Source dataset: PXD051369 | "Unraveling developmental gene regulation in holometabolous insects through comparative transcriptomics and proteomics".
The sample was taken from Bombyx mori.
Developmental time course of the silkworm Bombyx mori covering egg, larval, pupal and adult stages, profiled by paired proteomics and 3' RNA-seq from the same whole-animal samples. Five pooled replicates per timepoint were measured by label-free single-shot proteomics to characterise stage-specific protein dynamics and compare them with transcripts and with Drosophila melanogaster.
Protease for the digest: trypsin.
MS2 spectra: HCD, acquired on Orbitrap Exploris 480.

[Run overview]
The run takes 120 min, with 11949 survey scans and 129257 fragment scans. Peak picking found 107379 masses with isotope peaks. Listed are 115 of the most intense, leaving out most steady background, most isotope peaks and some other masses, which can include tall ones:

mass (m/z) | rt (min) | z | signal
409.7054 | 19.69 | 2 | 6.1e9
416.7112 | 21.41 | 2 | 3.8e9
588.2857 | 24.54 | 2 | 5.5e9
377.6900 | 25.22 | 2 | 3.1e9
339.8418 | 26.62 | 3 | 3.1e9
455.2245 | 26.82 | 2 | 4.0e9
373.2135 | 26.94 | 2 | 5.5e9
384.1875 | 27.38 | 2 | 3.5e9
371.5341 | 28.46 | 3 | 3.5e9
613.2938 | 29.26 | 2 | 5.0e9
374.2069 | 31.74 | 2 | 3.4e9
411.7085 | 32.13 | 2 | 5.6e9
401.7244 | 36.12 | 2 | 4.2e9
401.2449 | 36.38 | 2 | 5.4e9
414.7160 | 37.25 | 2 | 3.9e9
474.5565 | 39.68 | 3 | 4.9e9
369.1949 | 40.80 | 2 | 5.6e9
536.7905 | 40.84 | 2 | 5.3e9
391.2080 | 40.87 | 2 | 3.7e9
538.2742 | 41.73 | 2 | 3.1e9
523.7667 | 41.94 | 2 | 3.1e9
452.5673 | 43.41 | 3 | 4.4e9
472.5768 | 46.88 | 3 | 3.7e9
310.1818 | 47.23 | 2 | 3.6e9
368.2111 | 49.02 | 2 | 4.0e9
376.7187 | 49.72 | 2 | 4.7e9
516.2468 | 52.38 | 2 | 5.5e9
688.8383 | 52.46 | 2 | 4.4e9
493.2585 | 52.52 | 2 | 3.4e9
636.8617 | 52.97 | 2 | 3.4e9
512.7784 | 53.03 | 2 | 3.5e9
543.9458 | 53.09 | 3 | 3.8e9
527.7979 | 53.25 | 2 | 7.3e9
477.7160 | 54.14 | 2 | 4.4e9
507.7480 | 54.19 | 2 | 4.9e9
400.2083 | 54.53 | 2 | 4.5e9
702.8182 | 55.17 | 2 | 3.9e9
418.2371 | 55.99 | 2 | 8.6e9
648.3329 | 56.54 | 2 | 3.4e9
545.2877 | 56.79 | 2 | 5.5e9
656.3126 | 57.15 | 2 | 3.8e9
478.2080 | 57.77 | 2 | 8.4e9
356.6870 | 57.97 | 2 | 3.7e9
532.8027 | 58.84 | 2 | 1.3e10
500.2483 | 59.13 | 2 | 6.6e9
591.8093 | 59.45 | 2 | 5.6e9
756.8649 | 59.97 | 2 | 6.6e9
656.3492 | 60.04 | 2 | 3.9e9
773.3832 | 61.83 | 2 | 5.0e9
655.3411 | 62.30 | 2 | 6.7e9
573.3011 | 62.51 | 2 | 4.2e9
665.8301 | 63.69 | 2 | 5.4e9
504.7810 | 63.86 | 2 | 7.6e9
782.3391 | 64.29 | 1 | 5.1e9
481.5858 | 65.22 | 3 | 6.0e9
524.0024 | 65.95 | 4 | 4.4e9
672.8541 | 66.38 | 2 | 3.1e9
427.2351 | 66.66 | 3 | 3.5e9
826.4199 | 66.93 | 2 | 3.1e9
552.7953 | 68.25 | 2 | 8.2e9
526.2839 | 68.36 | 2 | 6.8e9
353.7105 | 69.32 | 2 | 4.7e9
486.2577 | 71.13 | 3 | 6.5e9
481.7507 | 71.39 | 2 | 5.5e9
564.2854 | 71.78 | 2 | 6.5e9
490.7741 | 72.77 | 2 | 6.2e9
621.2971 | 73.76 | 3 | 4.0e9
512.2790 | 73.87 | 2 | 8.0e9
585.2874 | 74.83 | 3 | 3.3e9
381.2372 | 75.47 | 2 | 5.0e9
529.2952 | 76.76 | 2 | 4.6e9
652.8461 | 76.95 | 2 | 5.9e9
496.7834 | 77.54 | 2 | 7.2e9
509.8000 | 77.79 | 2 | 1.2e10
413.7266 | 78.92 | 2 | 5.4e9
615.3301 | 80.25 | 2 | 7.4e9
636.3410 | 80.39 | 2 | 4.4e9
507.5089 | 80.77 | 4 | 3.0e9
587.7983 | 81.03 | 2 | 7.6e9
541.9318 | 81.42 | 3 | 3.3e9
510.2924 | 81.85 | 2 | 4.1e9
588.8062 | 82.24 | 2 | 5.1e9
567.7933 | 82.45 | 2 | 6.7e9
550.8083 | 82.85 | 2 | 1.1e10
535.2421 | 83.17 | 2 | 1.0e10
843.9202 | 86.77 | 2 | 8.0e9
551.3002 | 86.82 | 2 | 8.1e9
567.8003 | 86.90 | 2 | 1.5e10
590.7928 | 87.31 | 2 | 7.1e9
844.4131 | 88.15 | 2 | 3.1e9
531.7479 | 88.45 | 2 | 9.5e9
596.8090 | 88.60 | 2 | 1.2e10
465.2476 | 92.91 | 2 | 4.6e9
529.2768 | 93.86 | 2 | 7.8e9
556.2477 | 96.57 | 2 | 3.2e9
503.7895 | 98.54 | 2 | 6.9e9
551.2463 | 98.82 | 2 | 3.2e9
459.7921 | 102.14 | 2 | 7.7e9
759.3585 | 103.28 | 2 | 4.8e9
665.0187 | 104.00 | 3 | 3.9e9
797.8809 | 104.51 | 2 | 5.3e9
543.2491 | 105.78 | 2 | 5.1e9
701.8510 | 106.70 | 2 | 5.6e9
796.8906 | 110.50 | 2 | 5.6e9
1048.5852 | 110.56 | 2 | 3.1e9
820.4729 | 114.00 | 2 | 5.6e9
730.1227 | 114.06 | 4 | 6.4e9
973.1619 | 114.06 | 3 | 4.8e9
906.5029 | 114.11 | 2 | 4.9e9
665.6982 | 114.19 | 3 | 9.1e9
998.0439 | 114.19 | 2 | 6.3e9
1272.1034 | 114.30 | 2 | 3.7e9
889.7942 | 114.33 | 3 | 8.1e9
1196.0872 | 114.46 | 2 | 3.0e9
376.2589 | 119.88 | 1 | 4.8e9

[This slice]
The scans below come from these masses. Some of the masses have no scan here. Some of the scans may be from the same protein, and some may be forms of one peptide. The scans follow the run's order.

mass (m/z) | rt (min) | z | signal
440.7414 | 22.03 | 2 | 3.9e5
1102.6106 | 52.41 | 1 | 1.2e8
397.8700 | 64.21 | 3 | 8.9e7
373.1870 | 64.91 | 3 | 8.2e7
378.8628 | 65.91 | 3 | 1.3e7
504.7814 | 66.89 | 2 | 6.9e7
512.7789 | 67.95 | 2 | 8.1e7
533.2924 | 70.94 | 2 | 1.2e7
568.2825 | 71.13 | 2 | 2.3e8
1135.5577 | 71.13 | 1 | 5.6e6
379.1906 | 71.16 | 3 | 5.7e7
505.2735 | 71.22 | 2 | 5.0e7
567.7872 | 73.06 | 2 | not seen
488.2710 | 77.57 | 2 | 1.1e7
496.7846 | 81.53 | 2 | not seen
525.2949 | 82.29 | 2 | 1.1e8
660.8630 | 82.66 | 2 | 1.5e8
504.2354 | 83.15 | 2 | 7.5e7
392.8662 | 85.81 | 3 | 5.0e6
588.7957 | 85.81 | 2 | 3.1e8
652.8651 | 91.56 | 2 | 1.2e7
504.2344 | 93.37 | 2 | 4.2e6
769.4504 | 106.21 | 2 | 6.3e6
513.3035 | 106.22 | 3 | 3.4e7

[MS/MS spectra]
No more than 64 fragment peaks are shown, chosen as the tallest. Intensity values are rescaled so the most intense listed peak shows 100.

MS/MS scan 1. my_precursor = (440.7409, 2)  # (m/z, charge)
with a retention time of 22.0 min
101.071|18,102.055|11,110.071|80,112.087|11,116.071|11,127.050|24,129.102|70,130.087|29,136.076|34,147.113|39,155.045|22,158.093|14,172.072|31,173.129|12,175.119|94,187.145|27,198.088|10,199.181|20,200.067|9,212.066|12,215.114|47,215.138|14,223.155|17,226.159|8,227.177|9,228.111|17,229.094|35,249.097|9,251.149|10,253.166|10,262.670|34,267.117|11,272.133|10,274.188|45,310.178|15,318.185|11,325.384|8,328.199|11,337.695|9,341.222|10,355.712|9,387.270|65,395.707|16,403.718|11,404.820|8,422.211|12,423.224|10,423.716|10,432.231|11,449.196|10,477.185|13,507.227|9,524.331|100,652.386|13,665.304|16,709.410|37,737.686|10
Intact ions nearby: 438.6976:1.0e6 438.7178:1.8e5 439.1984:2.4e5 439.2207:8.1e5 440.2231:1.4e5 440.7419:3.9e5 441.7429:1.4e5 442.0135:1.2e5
Likeliest peptide: GNGQHIVR - 99%
From: Low molecular mass lipoprotein 4 (LP4, Q00801) (or a close relative)
Marked peaks: 101.071 (imm Q) | 110.071 (imm H) | 112.087 (imm R-NH3) | 155.045 (b2-NH3) | 158.093 (y1-NH3) | 172.072 (b2) | 175.119 (y1) | 212.066 (b3-NH3) | 223.155 (int HI-CO) | 229.094 (b3) | 251.149 (int HI) | 262.670 (y4²⁺) | 274.188 (y2) | 318.185 (y5-NH3²⁺) | 387.270 (y3) | 403.718 (y7-NH3²⁺) | 432.231 (p-NH3²⁺) | 477.185 (b5-NH3) | 524.331 (y4) | 652.386 (y5) | 709.410 (y6)

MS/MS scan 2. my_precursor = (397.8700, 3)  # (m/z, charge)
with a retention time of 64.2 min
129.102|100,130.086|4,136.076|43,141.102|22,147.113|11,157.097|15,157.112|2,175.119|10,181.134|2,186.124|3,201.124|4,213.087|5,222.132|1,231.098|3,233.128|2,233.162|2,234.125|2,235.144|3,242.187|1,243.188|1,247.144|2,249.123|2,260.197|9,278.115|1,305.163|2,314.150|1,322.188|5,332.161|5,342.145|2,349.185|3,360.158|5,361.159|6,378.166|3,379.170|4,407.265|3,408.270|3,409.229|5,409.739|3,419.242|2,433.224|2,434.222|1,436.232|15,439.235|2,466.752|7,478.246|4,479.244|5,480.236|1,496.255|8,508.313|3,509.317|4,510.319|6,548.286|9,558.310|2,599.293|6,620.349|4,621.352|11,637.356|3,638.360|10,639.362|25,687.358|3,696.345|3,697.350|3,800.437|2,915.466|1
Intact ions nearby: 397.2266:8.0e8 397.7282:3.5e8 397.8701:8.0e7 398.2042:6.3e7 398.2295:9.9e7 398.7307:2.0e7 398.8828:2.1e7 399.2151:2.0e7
Likeliest peptide: K[Carbamidomethyl]YFPYNFR - 75% or [Carbamidomethyl]-KYFPYNFR - 5%
From: Low molecular mass lipoprotein 4 (LP4, Q00801) (or a close relative), if the peptide is right
Marked peaks under the best match: 136.076 (imm Y) | 175.119 (y1) | 305.163 (y2-NH3) | 322.188 (y2) | 332.161 (b2-NH3) | 349.185 (b2) | 436.232 (y3) | 478.246 (b3-H2O) | 496.255 (b3) | 599.293 (y4) | 696.345 (y5)

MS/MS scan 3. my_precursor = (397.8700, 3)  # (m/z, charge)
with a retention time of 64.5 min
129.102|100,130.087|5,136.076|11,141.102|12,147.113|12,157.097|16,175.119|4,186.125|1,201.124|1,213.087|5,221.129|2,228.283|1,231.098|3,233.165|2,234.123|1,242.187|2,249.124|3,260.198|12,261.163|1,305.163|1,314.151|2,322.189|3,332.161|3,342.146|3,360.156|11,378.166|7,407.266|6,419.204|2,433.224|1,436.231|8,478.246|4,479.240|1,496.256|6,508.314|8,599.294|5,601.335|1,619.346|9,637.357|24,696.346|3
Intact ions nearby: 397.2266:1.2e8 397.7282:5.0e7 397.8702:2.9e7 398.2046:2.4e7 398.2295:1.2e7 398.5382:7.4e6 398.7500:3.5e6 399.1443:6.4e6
Likeliest peptide: K[Carbamidomethyl]YFPYNFR - 70% or [Carbamidomethyl]-KYFPYNFR - 15%
From: Low molecular mass lipoprotein 4 (LP4, Q00801) (or a close relative)
Marked peaks under the best match: 136.076 (imm Y) | 175.119 (y1) | 305.163 (y2-NH3) | 322.189 (y2) | 332.161 (b2-NH3) | 419.204 (y3-NH3) | 436.231 (y3) | 478.246 (b3-H2O) | 496.256 (b3) | 599.294 (y4) | 696.346 (y5)

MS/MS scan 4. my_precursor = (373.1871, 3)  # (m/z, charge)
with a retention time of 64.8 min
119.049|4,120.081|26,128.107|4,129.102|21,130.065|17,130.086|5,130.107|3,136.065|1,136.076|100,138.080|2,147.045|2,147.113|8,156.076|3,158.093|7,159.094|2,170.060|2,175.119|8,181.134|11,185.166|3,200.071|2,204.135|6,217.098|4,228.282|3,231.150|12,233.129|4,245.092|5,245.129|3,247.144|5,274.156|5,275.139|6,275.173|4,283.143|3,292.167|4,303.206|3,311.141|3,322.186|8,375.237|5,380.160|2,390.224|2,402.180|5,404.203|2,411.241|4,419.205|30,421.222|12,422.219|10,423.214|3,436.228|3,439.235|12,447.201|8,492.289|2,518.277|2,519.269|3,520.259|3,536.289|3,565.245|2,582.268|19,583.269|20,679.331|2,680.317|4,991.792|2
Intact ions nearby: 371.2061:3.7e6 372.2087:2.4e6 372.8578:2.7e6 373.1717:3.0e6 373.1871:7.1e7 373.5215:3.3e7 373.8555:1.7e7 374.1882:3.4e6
Likeliest peptide: KYFPYN[Ammonia-loss]FR - 75%
From: Low molecular mass lipoprotein 4 (LP4, Q00801) (or a close relative), if the peptide is right
Marked peaks: 120.081 (imm F) | 136.076 (imm Y) | 158.093 (y1-NH3) | 175.119 (y1) | 217.098 (int N[Ammonia-loss]F-CO) | 245.092 (int N[Ammonia-loss]F) | 245.129 (int FP) | 274.156 (b2-H2O) | 275.139 (b2-NH3) | 283.143 (int YF-CO) | 292.167 (b2) | 311.141 (int YF) | 322.186 (y2) | 402.180 (y3-NH3) | 411.241 (a3) | 419.205 (y3) | 421.222 (b3-H2O) | 439.235 (b3) | 518.277 (b4-H2O) | 536.289 (b4) | 565.245 (y4-NH3) | 582.268 (y4)

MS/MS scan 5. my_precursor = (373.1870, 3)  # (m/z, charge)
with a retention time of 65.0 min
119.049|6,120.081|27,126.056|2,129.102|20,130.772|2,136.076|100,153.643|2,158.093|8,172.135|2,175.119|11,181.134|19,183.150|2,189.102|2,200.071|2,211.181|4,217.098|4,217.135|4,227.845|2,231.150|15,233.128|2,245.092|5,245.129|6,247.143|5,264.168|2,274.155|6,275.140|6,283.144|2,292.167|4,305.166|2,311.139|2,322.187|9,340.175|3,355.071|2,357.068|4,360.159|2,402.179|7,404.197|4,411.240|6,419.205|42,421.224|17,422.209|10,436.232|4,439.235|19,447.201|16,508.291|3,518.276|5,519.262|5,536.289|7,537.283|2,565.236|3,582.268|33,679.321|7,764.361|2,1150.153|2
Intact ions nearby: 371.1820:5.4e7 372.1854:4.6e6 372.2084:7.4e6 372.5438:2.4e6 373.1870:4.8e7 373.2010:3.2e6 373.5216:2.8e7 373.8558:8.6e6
Likeliest peptide: KYFPYN[Ammonia-loss]FR - 75%
From: Low molecular mass lipoprotein 4 (LP4, Q00801) (or a close relative), if the peptide is right
Marked peaks: 120.081 (imm F) | 136.076 (imm Y) | 158.093 (y1-NH3) | 175.119 (y1) | 217.098 (int N[Ammonia-loss]F-CO) | 217.135 (int FP-CO) | 245.092 (int N[Ammonia-loss]F) | 245.129 (int FP) | 264.168 (a2) | 274.155 (b2-H2O) | 275.140 (b2-NH3) | 283.144 (int YF-CO) | 292.167 (b2) | 311.139 (int YF) | 322.187 (y2) | 402.179 (y3-NH3) | 411.240 (a3) | 419.205 (y3) | 421.224 (b3-H2O) | 422.209 (b3-NH3) | 439.235 (b3) | 508.291 (a4) | 518.276 (b4-H2O) | 519.262 (b4-NH3) | 536.289 (b4) | 565.236 (y4-NH3) | 582.268 (y4) | 679.321 (y5)

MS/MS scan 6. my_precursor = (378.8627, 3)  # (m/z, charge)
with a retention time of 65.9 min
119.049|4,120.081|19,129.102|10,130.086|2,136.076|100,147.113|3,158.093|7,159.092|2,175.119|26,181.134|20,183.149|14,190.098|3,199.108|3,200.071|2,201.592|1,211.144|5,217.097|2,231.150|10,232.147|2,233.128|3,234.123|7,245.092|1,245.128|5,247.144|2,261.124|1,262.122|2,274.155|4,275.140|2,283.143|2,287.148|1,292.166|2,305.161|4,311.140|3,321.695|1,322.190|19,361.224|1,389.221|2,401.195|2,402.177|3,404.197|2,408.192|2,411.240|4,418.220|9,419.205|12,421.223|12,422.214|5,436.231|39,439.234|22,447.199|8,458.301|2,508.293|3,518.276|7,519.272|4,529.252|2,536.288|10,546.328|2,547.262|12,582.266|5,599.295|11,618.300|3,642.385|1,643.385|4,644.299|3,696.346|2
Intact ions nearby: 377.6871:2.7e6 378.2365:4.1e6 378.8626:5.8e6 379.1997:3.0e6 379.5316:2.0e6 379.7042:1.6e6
Likeliest peptide: KYFPYNFR - 99%
From: Low molecular mass lipoprotein 4 (LP4, Q00801) (or a close relative)
Marked peaks: 120.081 (imm F) | 136.076 (imm Y) | 158.093 (y1-NH3) | 175.119 (y1) | 233.128 (int PY-CO) | 245.128 (int FP) | 261.124 (int PY) | 274.155 (b2-H2O) | 275.140 (b2-NH3) | 283.143 (int YF-CO) | 292.166 (b2) | 305.161 (y2-NH3) | 311.140 (int YF) | 322.190 (y2) | 408.192 (int YFP) | 411.240 (a3) | 418.220 (y3-H2O) | 419.205 (y3-NH3) | 421.223 (b3-H2O) | 422.214 (y6²⁺) | 436.231 (y3) | 439.234 (b3) | 508.293 (a4) | 518.276 (b4-H2O) | 536.288 (b4) | 582.266 (y4-NH3) | 599.295 (y4) | 696.346 (y5)

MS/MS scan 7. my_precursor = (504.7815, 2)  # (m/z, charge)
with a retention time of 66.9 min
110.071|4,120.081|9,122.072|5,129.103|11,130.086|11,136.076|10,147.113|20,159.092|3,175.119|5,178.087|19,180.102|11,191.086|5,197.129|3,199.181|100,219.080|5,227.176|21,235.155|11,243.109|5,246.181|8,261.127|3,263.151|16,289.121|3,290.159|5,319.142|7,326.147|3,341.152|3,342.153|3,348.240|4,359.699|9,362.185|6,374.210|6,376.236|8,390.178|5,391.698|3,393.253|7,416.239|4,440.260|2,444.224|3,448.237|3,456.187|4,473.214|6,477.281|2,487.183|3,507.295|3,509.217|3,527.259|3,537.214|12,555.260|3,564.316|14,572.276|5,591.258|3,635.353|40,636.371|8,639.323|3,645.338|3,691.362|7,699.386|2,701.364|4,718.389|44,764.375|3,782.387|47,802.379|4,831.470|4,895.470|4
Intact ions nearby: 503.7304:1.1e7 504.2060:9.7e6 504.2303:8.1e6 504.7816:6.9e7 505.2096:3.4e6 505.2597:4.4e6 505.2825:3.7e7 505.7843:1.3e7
Likeliest peptide: LIM[Oxidation]AGNFVK - 99%
From: Low molecular mass lipoprotein 4 (LP4, Q00801) (or a close relative)
Marked peaks: 120.081 (imm F) | 129.103 (y1-H2O) | 130.086 (y1-NH3) | 147.113 (y1) | 191.086 (int M[Oxidation]A-CO) | 199.181 (a2) | 219.080 (int M[Oxidation]A) | 227.176 (b2) | 243.109 (int AGN) | 246.181 (y2) | 261.127 (int IM[Oxidation]) | 319.142 (int GNF) | 359.699 (y7-CH4SO²⁺) | 374.210 (b3) | 390.178 (int AGNF) | 391.698 (y7²⁺) | 393.253 (y3) | 416.239 (y8-CH4SO²⁺) | 448.237 (y8²⁺) | 507.295 (y4) | 564.316 (y5) | 635.353 (y6) | 699.386 (b7-CH4SO) | 718.389 (y7-CH4SO) | 782.387 (y7) | 831.470 (y8-CH4SO) | 895.470 (y8)

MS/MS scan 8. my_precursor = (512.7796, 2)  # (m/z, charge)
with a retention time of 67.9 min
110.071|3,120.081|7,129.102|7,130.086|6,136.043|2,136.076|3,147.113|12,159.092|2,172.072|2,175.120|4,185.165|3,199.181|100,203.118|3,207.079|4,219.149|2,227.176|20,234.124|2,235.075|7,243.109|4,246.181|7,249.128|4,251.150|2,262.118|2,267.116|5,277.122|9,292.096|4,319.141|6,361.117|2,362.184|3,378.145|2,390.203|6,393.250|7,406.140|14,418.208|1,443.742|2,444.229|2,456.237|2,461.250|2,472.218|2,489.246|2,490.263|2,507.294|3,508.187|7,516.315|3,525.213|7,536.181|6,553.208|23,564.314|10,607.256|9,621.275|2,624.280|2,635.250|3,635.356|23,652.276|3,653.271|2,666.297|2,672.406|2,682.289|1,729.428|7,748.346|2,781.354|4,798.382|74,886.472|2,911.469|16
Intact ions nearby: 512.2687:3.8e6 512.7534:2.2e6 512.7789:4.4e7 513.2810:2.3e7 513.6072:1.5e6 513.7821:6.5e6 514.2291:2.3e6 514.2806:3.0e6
Against scan 7, the neutral mass is about 16.00 Da heavier. Shared peaks include that scan's b2, y1, y2, y3, y4, y5 and y6. Moved by the same mass, divided by the ion's charge: that scan's b3 to 390.203, y7 to 798.382, y8 to 911.469, y8²⁺ to 456.237.
Likeliest peptide: LIM[Dioxidation]AGNFVK - 90%
From: Low molecular mass lipoprotein 4 (LP4, Q00801) (or a close relative)
Marked peaks: 120.081 (imm F) | 129.102 (y1-H2O) | 130.086 (y1-NH3) | 147.113 (y1) | 172.072 (int GN) | 199.181 (a2) | 207.079 (int M[Dioxidation]A-CO) | 227.176 (b2) | 234.124 (int NF-CO) | 235.075 (int M[Dioxidation]A) | 243.109 (int AGN) | 246.181 (y2) | 249.128 (int IM[Dioxidation]-CO) | 262.118 (int NF) | 277.122 (int IM[Dioxidation]) | 292.096 (int M[Dioxidation]AG) | 319.141 (int GNF) | 390.203 (b3) | 393.250 (y3) | 406.140 (int M[Dioxidation]AGN) | 418.208 (int GNFV) | 456.237 (y8²⁺) | 490.263 (y4-NH3) | 507.294 (y4) | 564.314 (y5) | 635.356 (y6) | 781.354 (y7-NH3) | 798.382 (y7) | 911.469 (y8)

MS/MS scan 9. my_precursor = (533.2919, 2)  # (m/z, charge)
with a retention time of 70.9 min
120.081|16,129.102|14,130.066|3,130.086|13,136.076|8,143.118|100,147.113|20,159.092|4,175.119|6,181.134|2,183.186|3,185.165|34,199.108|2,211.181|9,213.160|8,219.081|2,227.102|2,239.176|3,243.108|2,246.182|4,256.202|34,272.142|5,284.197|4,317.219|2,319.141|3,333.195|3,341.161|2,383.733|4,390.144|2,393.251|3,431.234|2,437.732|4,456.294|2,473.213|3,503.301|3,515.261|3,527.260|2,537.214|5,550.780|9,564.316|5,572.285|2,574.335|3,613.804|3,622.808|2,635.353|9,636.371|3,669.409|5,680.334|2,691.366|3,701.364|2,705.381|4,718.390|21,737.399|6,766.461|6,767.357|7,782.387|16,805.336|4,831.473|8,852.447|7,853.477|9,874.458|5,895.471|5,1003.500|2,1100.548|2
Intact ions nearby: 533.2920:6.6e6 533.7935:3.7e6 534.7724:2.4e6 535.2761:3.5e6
Against scan 7, this peptide measures about 57.02 Da heavier. Recurring here: that scan's y1, y2, y3, y5, y6, y7 and y8. Moved by the same mass: that scan's b2 to 284.197, b3 to 431.234.
Likeliest peptide: [Carbamidomethyl]-LIM[Oxidation]AGNFVK - 90%
From: Low molecular mass lipoprotein 4 (LP4, Q00801) (or a close relative)
Marked peaks: 120.081 (imm F) | 129.102 (y1-H2O) | 130.086 (y1-NH3) | 143.118 (a1) | 147.113 (y1) | 219.081 (int M[Oxidation]A) | 243.108 (int AGN) | 246.182 (y2) | 256.202 (a2) | 284.197 (b2) | 319.141 (int GNF) | 390.144 (int M[Oxidation]AGN) | 393.251 (y3) | 431.234 (b3) | 564.316 (y5) | 635.353 (y6) | 718.390 (y7-CH4SO) | 782.387 (y7) | 831.473 (y8-CH4SO) | 895.471 (y8)

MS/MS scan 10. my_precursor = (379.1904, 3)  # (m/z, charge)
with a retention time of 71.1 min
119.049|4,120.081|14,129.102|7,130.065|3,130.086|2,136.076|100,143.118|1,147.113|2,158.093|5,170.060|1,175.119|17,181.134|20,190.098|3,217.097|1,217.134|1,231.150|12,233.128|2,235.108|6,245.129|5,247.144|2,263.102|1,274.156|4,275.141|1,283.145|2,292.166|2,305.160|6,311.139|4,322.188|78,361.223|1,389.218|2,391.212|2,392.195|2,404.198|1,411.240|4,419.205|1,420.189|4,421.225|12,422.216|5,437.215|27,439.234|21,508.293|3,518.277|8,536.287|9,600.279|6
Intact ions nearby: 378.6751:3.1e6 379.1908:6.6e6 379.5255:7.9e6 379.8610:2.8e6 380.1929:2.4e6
Against scan 6, the neutral mass is about 0.98 Da heavier. The peaks in common include that scan's b2, b3, b4, y1 and y2. Moved by the same mass: scan 6's y3 to 437.215, y4 to 600.279.
Likeliest peptide: KYFPYN[Deamidated]FR - 99%
From: Low molecular mass lipoprotein 4 (LP4, Q00801) (or a close relative)
Marked peaks: 120.081 (imm F) | 136.076 (imm Y) | 158.093 (y1-NH3) | 175.119 (y1) | 217.134 (int FP-CO) | 235.108 (int N[Deamidated]F-CO) | 245.129 (int FP) | 263.102 (int N[Deamidated]F) | 274.156 (b2-H2O) | 275.141 (b2-NH3) | 283.145 (int YF-CO) | 292.166 (b2) | 305.160 (y2-NH3) | 311.139 (int YF) | 322.188 (y2) | 411.240 (a3) | 419.205 (y3-H2O) | 420.189 (y3-NH3) | 421.225 (b3-H2O) | 437.215 (y3) | 439.234 (b3) | 508.293 (a4) | 518.277 (b4-H2O) | 536.287 (b4) | 600.279 (y4)

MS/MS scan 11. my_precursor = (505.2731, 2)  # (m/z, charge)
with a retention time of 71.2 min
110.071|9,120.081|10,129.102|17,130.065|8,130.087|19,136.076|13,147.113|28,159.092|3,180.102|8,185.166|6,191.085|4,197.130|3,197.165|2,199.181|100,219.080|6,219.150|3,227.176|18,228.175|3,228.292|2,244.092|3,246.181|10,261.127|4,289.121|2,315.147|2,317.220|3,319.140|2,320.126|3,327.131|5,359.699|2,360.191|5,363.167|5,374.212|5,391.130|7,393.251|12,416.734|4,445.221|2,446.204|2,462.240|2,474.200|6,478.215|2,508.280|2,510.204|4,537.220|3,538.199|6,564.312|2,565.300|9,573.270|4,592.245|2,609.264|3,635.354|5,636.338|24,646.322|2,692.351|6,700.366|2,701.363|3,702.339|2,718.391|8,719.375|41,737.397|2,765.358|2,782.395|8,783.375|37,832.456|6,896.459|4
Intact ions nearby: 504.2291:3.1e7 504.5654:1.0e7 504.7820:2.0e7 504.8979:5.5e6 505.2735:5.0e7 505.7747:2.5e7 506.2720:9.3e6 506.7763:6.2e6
Against scan 7, this peptide measures about 0.98 Da heavier. Shared peaks include that scan's b2, b3, y1, y2 and y3. Moved by the same mass: scan 7's y4 to 508.280, y5 to 565.300, y6 to 636.338, y7 to 783.375, y8 to 896.459.
Likeliest peptide: LIM[Oxidation]AGN[Deamidated]FVK - 99%
From: Low molecular mass lipoprotein 4 (LP4, Q00801) (or a close relative)
Marked peaks: 120.081 (imm F) | 129.102 (y1-H2O) | 130.087 (y1-NH3) | 147.113 (y1) | 191.085 (int M[Oxidation]A-CO) | 199.181 (a2) | 219.080 (int M[Oxidation]A) | 227.176 (b2) | 244.092 (int AGN[Deamidated]) | 246.181 (y2) | 261.127 (int IM[Oxidation]) | 320.126 (int GN[Deamidated]F) | 374.212 (b3) | 391.130 (int M[Oxidation]AGN[Deamidated]) | 393.251 (y3) | 508.280 (y4) | 565.300 (y5) | 636.338 (y6) | 700.366 (b7-CH4SO) | 719.375 (y7-CH4SO) | 783.375 (y7) | 832.456 (y8-CH4SO) | 896.459 (y8)

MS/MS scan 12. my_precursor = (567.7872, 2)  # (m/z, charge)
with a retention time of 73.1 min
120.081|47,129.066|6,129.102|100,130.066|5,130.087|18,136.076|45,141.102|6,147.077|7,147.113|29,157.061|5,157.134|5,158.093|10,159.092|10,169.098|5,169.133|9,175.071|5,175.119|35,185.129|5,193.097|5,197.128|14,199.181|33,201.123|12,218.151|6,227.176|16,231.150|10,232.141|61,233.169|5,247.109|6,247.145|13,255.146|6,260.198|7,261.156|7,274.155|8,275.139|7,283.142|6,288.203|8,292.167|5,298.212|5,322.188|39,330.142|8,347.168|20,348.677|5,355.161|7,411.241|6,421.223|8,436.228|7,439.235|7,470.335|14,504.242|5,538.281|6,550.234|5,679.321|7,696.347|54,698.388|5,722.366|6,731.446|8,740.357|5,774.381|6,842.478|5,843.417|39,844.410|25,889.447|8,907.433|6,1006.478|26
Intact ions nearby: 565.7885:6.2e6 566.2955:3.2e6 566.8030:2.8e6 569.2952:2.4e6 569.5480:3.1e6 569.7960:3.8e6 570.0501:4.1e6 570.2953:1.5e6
The same neutral mass as scan 6, at another charge, but 7 min later. Recurring here: that scan's b2, b3, y1, y2, y3 and y5.
Likeliest peptide: KYFPYNFR - 90%
From: Low molecular mass lipoprotein 4 (LP4, Q00801) (or a close relative)
Marked peaks: 120.081 (imm F) | 136.076 (imm Y) | 158.093 (y1-NH3) | 175.119 (y1) | 274.155 (b2-H2O) | 275.139 (b2-NH3) | 292.167 (b2) | 322.188 (y2) | 348.677 (y5²⁺) | 411.241 (a3) | 421.223 (b3-H2O) | 436.228 (y3) | 439.235 (b3) | 679.321 (y5-NH3) | 696.347 (y5) | 843.417 (y6) | 1006.478 (y7)

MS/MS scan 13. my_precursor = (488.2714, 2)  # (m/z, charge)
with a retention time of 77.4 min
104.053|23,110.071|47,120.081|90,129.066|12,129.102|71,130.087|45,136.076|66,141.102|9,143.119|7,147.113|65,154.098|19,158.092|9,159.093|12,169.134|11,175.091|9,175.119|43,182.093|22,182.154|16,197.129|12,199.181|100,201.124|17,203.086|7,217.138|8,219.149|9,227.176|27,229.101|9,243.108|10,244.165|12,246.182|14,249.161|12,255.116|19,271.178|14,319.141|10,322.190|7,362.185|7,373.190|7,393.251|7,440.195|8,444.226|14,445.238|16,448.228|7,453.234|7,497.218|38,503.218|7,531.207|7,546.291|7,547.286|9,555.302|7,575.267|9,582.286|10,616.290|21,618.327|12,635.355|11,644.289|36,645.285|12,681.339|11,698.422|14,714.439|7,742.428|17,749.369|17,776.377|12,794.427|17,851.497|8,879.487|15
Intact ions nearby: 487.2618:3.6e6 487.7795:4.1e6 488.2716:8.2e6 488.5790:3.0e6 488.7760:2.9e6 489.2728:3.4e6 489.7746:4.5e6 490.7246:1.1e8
Relative to scan 7, this peptide measures about 33.02 Da lighter. Recurring here: scan 7's b2, y1, y2 and y3. Shifted by that mass: scan 7's y7 to 749.369.
Likeliest peptide: LIMAGN[Ammonia-loss]FVK - 70%
From: Low molecular mass lipoprotein 4 (LP4, Q00801) (or a close relative), if the peptide is right
Marked peaks: 104.053 (imm M) | 120.081 (imm F) | 129.102 (y1-H2O) | 130.087 (y1-NH3) | 147.113 (y1) | 199.181 (a2) | 227.176 (b2) | 246.182 (y2) | 373.190 (int IMAG) | 393.251 (y3) | 547.286 (y5) | 618.327 (y6) | 749.369 (y7)

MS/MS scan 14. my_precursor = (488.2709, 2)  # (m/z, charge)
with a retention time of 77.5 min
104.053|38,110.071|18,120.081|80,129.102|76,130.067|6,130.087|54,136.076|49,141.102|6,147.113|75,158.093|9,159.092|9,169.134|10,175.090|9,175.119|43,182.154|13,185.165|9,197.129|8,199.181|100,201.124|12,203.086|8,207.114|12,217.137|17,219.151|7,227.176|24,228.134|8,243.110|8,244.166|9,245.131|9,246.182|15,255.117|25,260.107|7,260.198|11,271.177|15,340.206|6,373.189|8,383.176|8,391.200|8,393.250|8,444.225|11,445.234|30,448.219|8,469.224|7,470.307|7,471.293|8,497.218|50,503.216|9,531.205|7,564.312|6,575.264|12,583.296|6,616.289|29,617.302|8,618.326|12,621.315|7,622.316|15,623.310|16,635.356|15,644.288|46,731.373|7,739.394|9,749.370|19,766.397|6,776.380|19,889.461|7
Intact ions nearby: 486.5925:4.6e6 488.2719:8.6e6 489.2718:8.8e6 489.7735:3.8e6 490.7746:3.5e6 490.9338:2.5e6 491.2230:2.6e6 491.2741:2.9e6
Likeliest peptide: none found

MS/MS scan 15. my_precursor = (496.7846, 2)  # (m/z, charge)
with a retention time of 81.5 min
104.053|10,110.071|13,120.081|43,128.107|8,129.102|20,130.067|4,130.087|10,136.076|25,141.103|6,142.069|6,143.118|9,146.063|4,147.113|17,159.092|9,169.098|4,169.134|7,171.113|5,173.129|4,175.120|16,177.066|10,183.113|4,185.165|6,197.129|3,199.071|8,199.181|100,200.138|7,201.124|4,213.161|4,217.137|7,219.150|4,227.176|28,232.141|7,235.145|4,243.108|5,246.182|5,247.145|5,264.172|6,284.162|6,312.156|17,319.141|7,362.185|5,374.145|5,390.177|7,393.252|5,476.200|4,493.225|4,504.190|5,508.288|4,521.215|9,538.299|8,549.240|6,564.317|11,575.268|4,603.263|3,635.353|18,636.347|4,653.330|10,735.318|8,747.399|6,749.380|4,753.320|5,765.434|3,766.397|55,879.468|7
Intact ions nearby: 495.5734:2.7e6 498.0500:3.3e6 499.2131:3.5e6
Against scan 7, the neutral mass is about 15.99 Da lighter. Recurring here: that scan's b2, y1, y2, y3, y5 and y6. Moved by the same mass: that scan's y7 to 766.397, y8 to 879.468.
Likeliest peptide: LIMAGNFVK - 99%
From: Low molecular mass lipoprotein 4 (LP4, Q00801) (or a close relative)
Marked peaks: 104.053 (imm M) | 120.081 (imm F) | 129.102 (y1-H2O) | 130.087 (y1-NH3) | 147.113 (y1) | 199.181 (a2) | 219.150 (int FV-CO) | 227.176 (b2) | 243.108 (int AGN) | 246.182 (y2) | 247.145 (int FV) | 319.141 (int GNF) | 390.177 (int AGNF) | 393.252 (y3) | 564.317 (y5) | 635.353 (y6) | 747.399 (b7) | 766.397 (y7) | 879.468 (y8)

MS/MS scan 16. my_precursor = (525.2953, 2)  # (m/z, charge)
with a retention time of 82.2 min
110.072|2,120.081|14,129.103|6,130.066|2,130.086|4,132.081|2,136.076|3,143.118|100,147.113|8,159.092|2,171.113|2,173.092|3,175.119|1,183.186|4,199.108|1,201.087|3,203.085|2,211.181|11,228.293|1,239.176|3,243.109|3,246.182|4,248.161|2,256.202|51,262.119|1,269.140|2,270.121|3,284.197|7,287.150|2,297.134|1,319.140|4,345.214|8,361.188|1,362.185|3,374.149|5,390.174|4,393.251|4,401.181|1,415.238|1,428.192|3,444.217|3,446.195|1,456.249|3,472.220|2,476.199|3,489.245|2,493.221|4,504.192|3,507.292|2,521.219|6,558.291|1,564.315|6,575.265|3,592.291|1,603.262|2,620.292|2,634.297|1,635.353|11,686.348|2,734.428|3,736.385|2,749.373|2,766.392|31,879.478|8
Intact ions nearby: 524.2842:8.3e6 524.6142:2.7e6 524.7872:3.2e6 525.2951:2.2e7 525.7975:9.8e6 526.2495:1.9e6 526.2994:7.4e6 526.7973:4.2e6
Compared with scan 15, this peptide measures about 57.02 Da heavier. Shared peaks include that scan's y1, y2, y3, y5, y6, y7 and y8. Shifted by that mass: that scan's b2 to 284.197.
Likeliest peptide: [Carbamidomethyl]-LIMAGNFVK - 90%
From: Low molecular mass lipoprotein 4 (LP4, Q00801) (or a close relative)
Marked peaks: 120.081 (imm F) | 129.103 (y1-H2O) | 130.086 (y1-NH3) | 143.118 (a1) | 147.113 (y1) | 171.113 (b1) | 203.085 (int MA) | 243.109 (int AGN) | 246.182 (y2) | 256.202 (a2) | 262.119 (int NF) | 284.197 (b2) | 319.140 (int GNF) | 361.188 (int NFV) | 374.149 (int MAGN) | 393.251 (y3) | 415.238 (b3) | 507.292 (y4) | 564.315 (y5) | 635.353 (y6) | 749.373 (y7-NH3) | 766.392 (y7) | 879.478 (y8)

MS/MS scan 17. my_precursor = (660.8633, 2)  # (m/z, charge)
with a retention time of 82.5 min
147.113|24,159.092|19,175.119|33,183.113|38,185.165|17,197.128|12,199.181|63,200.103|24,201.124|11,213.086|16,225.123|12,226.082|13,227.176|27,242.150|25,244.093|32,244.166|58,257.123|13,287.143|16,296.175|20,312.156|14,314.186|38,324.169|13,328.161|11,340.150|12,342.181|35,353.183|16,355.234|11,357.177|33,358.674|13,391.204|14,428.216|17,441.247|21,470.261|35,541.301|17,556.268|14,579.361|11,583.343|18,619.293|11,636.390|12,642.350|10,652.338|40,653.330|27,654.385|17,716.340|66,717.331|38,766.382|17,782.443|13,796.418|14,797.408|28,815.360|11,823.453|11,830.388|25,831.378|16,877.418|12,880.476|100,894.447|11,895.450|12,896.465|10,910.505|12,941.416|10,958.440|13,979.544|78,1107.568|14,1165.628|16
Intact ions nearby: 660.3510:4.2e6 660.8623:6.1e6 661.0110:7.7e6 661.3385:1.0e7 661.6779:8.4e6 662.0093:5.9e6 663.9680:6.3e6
Likeliest peptide: [Acetyl]-LWVGNGQHIVR - 75%
From: Low molecular mass lipoprotein 4 (LP4, Q00801) (or a close relative), if the peptide is right
Marked peaks: 159.092 (imm W) | 175.119 (y1) | 314.186 (a2) | 324.169 (b2-H2O) | 328.161 (int VGNG) | 342.181 (b2) | 441.247 (b3) | 823.453 (y7) | 880.476 (y8) | 979.544 (y9) | 1165.628 (y10)

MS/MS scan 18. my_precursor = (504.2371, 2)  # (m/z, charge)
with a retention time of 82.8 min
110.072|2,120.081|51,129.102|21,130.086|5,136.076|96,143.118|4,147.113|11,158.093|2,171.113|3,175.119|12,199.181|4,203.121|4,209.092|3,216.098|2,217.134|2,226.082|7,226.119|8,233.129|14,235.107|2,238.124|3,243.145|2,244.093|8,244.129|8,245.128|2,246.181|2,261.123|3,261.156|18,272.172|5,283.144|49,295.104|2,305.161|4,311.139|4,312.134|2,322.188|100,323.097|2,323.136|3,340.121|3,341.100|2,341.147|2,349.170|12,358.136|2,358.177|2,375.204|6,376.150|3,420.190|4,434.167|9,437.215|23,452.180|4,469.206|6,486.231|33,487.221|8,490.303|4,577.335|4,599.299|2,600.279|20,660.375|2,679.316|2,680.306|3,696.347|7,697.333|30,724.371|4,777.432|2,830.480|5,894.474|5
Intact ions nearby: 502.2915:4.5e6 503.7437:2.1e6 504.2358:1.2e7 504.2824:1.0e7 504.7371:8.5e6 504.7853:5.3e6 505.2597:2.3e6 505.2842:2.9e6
Compared with scan 10, the neutral mass is about 128.09 Da lighter. Shared peaks include that scan's y1, y2, y3 and y4. Shifted by that mass: that scan's b3 to 311.139 (b2 here).
Likeliest peptide: YFPYN[Deamidated]FR - 99%
From: Low molecular mass lipoprotein 4 (LP4, Q00801) (or a close relative)
Marked peaks: 120.081 (imm F) | 136.076 (imm Y) | 158.093 (y1-NH3) | 175.119 (y1) | 217.134 (int FP-CO) | 233.129 (int PY-CO) | 245.128 (int FP) | 261.123 (int PY) | 283.144 (a2) | 305.161 (y2-NH3) | 311.139 (b2) | 322.188 (y2) | 349.170 (y5²⁺) | 376.150 (int PYN[Deamidated]) | 420.190 (y3-NH3) | 437.215 (y3) | 600.279 (y4) | 680.306 (y5-NH3) | 697.333 (y5)

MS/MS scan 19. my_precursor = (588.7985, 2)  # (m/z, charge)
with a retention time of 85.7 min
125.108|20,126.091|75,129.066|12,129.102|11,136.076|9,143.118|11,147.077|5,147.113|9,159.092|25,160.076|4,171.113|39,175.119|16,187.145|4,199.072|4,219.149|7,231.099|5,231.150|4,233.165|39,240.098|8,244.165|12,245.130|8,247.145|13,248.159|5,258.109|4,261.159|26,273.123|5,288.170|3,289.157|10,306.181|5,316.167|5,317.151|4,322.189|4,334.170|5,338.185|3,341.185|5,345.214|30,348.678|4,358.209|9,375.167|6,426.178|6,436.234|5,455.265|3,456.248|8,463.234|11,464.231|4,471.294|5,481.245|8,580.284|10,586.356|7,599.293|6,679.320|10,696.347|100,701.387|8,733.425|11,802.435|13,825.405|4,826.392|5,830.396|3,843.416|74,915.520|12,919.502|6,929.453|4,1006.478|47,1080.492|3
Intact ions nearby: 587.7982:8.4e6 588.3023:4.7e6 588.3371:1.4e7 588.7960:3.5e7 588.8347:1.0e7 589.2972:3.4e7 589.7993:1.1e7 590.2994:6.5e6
Against scan 6, the neutral mass is about 42.02 Da heavier. Shared peaks include that scan's y1, y2, y3, y4 and y5. Shifted by that mass: that scan's b3 to 481.245.
Likeliest peptide: [Acetyl]-KYFPYNFR - 90%
From: Low molecular mass lipoprotein 4 (LP4, Q00801) (or a close relative)
Marked peaks: 136.076 (imm Y) | 143.118 (a1) | 171.113 (b1) | 175.119 (y1) | 245.130 (int FP) | 306.181 (a2) | 316.167 (b2-H2O) | 317.151 (b2-NH3) | 322.189 (y2) | 348.678 (y5²⁺) | 375.167 (int PYN) | 436.234 (y3) | 463.234 (b3-H2O) | 481.245 (b3) | 580.284 (p-NH3²⁺) | 599.293 (y4) | 679.320 (y5-NH3) | 696.347 (y5) | 826.392 (y6-NH3) | 843.416 (y6) | 1006.478 (y7)

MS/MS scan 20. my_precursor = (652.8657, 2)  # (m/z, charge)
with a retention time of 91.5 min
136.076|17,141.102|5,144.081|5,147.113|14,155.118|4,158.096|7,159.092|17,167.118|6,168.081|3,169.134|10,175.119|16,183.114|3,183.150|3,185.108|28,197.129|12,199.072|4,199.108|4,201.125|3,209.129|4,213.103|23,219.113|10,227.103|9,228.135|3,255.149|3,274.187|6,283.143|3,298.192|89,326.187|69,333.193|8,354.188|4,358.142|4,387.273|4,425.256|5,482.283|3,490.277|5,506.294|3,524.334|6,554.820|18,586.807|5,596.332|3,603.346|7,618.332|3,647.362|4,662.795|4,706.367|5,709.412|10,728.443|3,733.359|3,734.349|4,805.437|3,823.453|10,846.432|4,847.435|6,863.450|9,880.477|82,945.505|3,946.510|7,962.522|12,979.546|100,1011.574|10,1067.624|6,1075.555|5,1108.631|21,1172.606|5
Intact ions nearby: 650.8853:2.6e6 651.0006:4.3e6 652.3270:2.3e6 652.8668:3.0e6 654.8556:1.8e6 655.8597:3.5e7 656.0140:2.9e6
Relative to scan 1, this peptide measures about 424.25 Da heavier. Recurring here: that scan's y1, y2, y3, y4 and y6.
Likeliest peptide: [Delta:H(2)C(2)]-LWVGNGQHIVR - 60%
From: Low molecular mass lipoprotein 4 (LP4, Q00801) (or a close relative), if the peptide is right
Marked peaks: 159.092 (imm W) | 175.119 (y1) | 274.187 (y2) | 298.192 (a2) | 326.187 (b2) | 387.273 (y3) | 425.256 (b3) | 490.277 (y9²⁺) | 524.334 (y4) | 709.412 (y6) | 823.453 (y7) | 863.450 (y8-NH3) | 880.477 (y8) | 962.522 (y9-NH3) | 979.546 (y9)

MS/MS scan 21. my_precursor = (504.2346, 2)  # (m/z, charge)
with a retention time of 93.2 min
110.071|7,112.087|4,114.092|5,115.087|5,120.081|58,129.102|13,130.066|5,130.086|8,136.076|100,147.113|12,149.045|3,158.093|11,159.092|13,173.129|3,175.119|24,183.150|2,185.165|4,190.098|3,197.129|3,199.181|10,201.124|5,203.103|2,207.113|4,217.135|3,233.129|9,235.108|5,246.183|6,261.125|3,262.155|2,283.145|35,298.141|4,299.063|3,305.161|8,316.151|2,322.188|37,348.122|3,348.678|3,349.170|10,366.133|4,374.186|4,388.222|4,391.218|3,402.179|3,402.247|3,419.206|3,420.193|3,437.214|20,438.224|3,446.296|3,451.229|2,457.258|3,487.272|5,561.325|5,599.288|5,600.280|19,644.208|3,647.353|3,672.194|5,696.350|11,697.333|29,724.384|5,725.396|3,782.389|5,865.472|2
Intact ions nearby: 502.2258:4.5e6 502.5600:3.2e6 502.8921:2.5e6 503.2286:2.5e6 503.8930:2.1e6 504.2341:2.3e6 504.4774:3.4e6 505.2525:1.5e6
Same precursor as scan 18, but 10 min later. The peaks in common include scan 18's y1, y2, y3, y4, y5 and y5²⁺.
Likeliest peptide: YFPYN[Deamidated]FR - 99%
From: Low molecular mass lipoprotein 4 (LP4, Q00801) (or a close relative)
Marked peaks: 112.087 (imm R-NH3) | 120.081 (imm F) | 136.076 (imm Y) | 158.093 (y1-NH3) | 175.119 (y1) | 233.129 (int PY-CO) | 261.125 (int PY) | 283.145 (a2) | 305.161 (y2-NH3) | 322.188 (y2) | 349.170 (y5²⁺) | 419.206 (y3-H2O) | 420.193 (y3-NH3) | 437.214 (y3) | 600.280 (y4) | 697.333 (y5)

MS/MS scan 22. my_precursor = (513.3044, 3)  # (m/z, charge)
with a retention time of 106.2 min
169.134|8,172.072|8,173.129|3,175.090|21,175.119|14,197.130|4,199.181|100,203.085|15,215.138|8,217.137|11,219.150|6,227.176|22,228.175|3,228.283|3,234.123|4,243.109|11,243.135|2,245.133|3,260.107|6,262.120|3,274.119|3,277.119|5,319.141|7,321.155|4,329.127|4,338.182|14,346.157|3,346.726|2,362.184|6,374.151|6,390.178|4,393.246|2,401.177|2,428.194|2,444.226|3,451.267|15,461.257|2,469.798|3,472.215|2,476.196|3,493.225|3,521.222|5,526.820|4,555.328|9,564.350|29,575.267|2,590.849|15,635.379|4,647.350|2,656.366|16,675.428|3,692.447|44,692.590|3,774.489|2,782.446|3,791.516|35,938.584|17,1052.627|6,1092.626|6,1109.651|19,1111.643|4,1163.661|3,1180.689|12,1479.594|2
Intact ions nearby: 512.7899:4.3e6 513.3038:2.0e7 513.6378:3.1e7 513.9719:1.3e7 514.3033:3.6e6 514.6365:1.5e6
Against scan 15, this peptide measures about 545.34 Da heavier. Shared peaks include scan 15's b2. Moved by the same mass: that scan's y1 to 692.447 (y5 here), y2 to 791.516 (y6 here), y3 to 938.584 (y7 here), y5 to 1109.651 (y9 here), y6 to 1180.689 (y10 here).
Likeliest peptide: LIMAGNFVKLIYR - 99%
From: Low molecular mass lipoprotein 4 (LP4, Q00801) (or a close relative)
Marked peaks: 172.072 (int GN) | 175.090 (int MA-CO) | 175.119 (y1) | 199.181 (a2) | 203.085 (int MA) | 217.137 (int IM-CO) | 227.176 (b2) | 234.123 (int NF-CO) | 243.109 (int AGN) | 245.133 (int IM) | 260.107 (int MAG) | 262.120 (int NF) | 319.141 (int GNF) | 321.155 (y2-NH3) | 338.182 (y2) | 346.726 (y5²⁺) | 374.151 (int MAGN) | 390.178 (int AGNF) | 451.267 (y3) | 469.798 (y7²⁺) | 526.820 (y8²⁺) | 555.328 (y9²⁺) | 564.350 (y4) | 590.849 (y10²⁺) | 656.366 (y11²⁺) | 692.447 (y5) | 774.489 (y6-NH3) | 791.516 (y6) | 938.584 (y7) | 1052.627 (y8) | 1092.626 (y9-NH3) | 1109.651 (y9) | 1163.661 (y10-NH3) | 1180.689 (y10)

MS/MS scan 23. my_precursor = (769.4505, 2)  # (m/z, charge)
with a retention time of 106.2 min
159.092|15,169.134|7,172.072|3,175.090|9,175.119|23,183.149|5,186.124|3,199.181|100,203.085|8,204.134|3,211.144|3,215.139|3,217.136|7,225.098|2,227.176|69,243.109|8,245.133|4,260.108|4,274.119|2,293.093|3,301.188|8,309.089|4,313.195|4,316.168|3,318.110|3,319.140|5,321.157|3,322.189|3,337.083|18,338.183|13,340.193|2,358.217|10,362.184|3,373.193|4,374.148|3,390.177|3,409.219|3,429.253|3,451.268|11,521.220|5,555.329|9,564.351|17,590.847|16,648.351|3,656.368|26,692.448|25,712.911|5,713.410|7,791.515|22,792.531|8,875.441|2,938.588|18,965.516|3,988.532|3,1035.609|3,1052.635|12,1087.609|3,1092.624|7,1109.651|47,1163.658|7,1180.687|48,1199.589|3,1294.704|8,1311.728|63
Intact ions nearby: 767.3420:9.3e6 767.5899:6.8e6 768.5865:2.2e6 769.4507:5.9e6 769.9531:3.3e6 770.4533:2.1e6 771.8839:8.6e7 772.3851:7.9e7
Same neutral mass as scan 22, in a different charge state and at about the same time. Recurring here: that scan's y6, y7, y8, y9, y9²⁺, y10, y10²⁺ and y11²⁺.
Likeliest peptide: LIMAGNFVKLIYR - 99%
From: Low molecular mass lipoprotein 4 (LP4, Q00801) (or a close relative)
Marked peaks: 172.072 (int GN) | 175.090 (int MA-CO) | 175.119 (y1) | 199.181 (a2) | 203.085 (int MA) | 217.136 (int IM-CO) | 227.176 (b2) | 243.109 (int AGN) | 245.133 (int IM) | 260.108 (int MAG) | 316.168 (int IMA) | 319.140 (int GNF) | 321.157 (y2-NH3) | 338.183 (y2) | 358.217 (b3) | 373.193 (int IMAG) | 374.148 (int MAGN) | 390.177 (int AGNF) | 429.253 (b4) | 451.268 (y3) | 555.329 (y9²⁺) | 564.351 (y4) | 590.847 (y10²⁺) | 656.368 (y11²⁺) | 692.448 (y5) | 712.911 (y12²⁺) | 713.410 (y12²⁺ iso1) | 791.515 (y6) | 938.588 (y7) | 1035.609 (y8-NH3) | 1052.635 (y8) | 1092.624 (y9-NH3) | 1109.651 (y9) | 1163.658 (y10-NH3) | 1180.687 (y10) | 1294.704 (y11-NH3) | 1311.728 (y11)

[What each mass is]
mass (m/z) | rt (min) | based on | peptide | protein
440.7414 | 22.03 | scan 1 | GNGQHIVR | LP4 (or a close relative)
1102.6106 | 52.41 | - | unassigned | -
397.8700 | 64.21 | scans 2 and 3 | K[Carbamidomethyl]YFPYNFR (uncertain) | LP4 (or a close relative), if the peptide is right
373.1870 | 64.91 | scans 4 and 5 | KYFPYN[Ammonia-loss]FR (uncertain) | LP4 (or a close relative), if the peptide is right
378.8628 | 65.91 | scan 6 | KYFPYNFR | LP4 (or a close relative)
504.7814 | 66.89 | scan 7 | LIM[Oxidation]AGNFVK | LP4 (or a close relative)
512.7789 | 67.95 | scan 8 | LIM[Dioxidation]AGNFVK | LP4 (or a close relative)
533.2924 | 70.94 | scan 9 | [Carbamidomethyl]-LIM[Oxidation]AGNFVK | LP4 (or a close relative)
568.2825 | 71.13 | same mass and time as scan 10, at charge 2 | KYFPYN[Deamidated]FR | LP4 (or a close relative)
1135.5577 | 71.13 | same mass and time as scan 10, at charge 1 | KYFPYN[Deamidated]FR | LP4 (or a close relative)
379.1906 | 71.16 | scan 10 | KYFPYN[Deamidated]FR | LP4 (or a close relative)
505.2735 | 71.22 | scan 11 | LIM[Oxidation]AGN[Deamidated]FVK | LP4 (or a close relative)
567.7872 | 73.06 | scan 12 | KYFPYNFR | LP4 (or a close relative)
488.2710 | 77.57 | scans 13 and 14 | LIMAGN[Ammonia-loss]FVK (uncertain) | LP4 (or a close relative), if the peptide is right
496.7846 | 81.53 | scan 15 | LIMAGNFVK | LP4 (or a close relative)
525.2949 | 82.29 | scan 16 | [Carbamidomethyl]-LIMAGNFVK | LP4 (or a close relative)
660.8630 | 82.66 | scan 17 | [Acetyl]-LWVGNGQHIVR (uncertain) | LP4 (or a close relative), if the peptide is right
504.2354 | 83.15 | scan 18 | YFPYN[Deamidated]FR | LP4 (or a close relative)
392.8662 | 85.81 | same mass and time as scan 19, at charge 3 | [Acetyl]-KYFPYNFR | LP4 (or a close relative)
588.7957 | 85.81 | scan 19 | [Acetyl]-KYFPYNFR | LP4 (or a close relative)
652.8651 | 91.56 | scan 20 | [Delta:H(2)C(2)]-LWVGNGQHIVR (uncertain) | LP4 (or a close relative), if the peptide is right
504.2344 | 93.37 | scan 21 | YFPYN[Deamidated]FR | LP4 (or a close relative)
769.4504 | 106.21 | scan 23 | LIMAGNFVKLIYR | LP4 (or a close relative)
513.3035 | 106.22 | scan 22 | LIMAGNFVKLIYR | LP4 (or a close relative)

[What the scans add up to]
- Scans 1, 3, 6, 7, 8, 9, 10, 11, 12, 15, 16, 18, 19, 21, 22 and 23: 5 peptides of Low molecular mass lipoprotein 4 (LP4, Q00801). These scans cover residues 90-118 of its 263 residues. Each could also come from a close relative. Scans 2, 4, 5, 13, 17 and 20 may belong here too.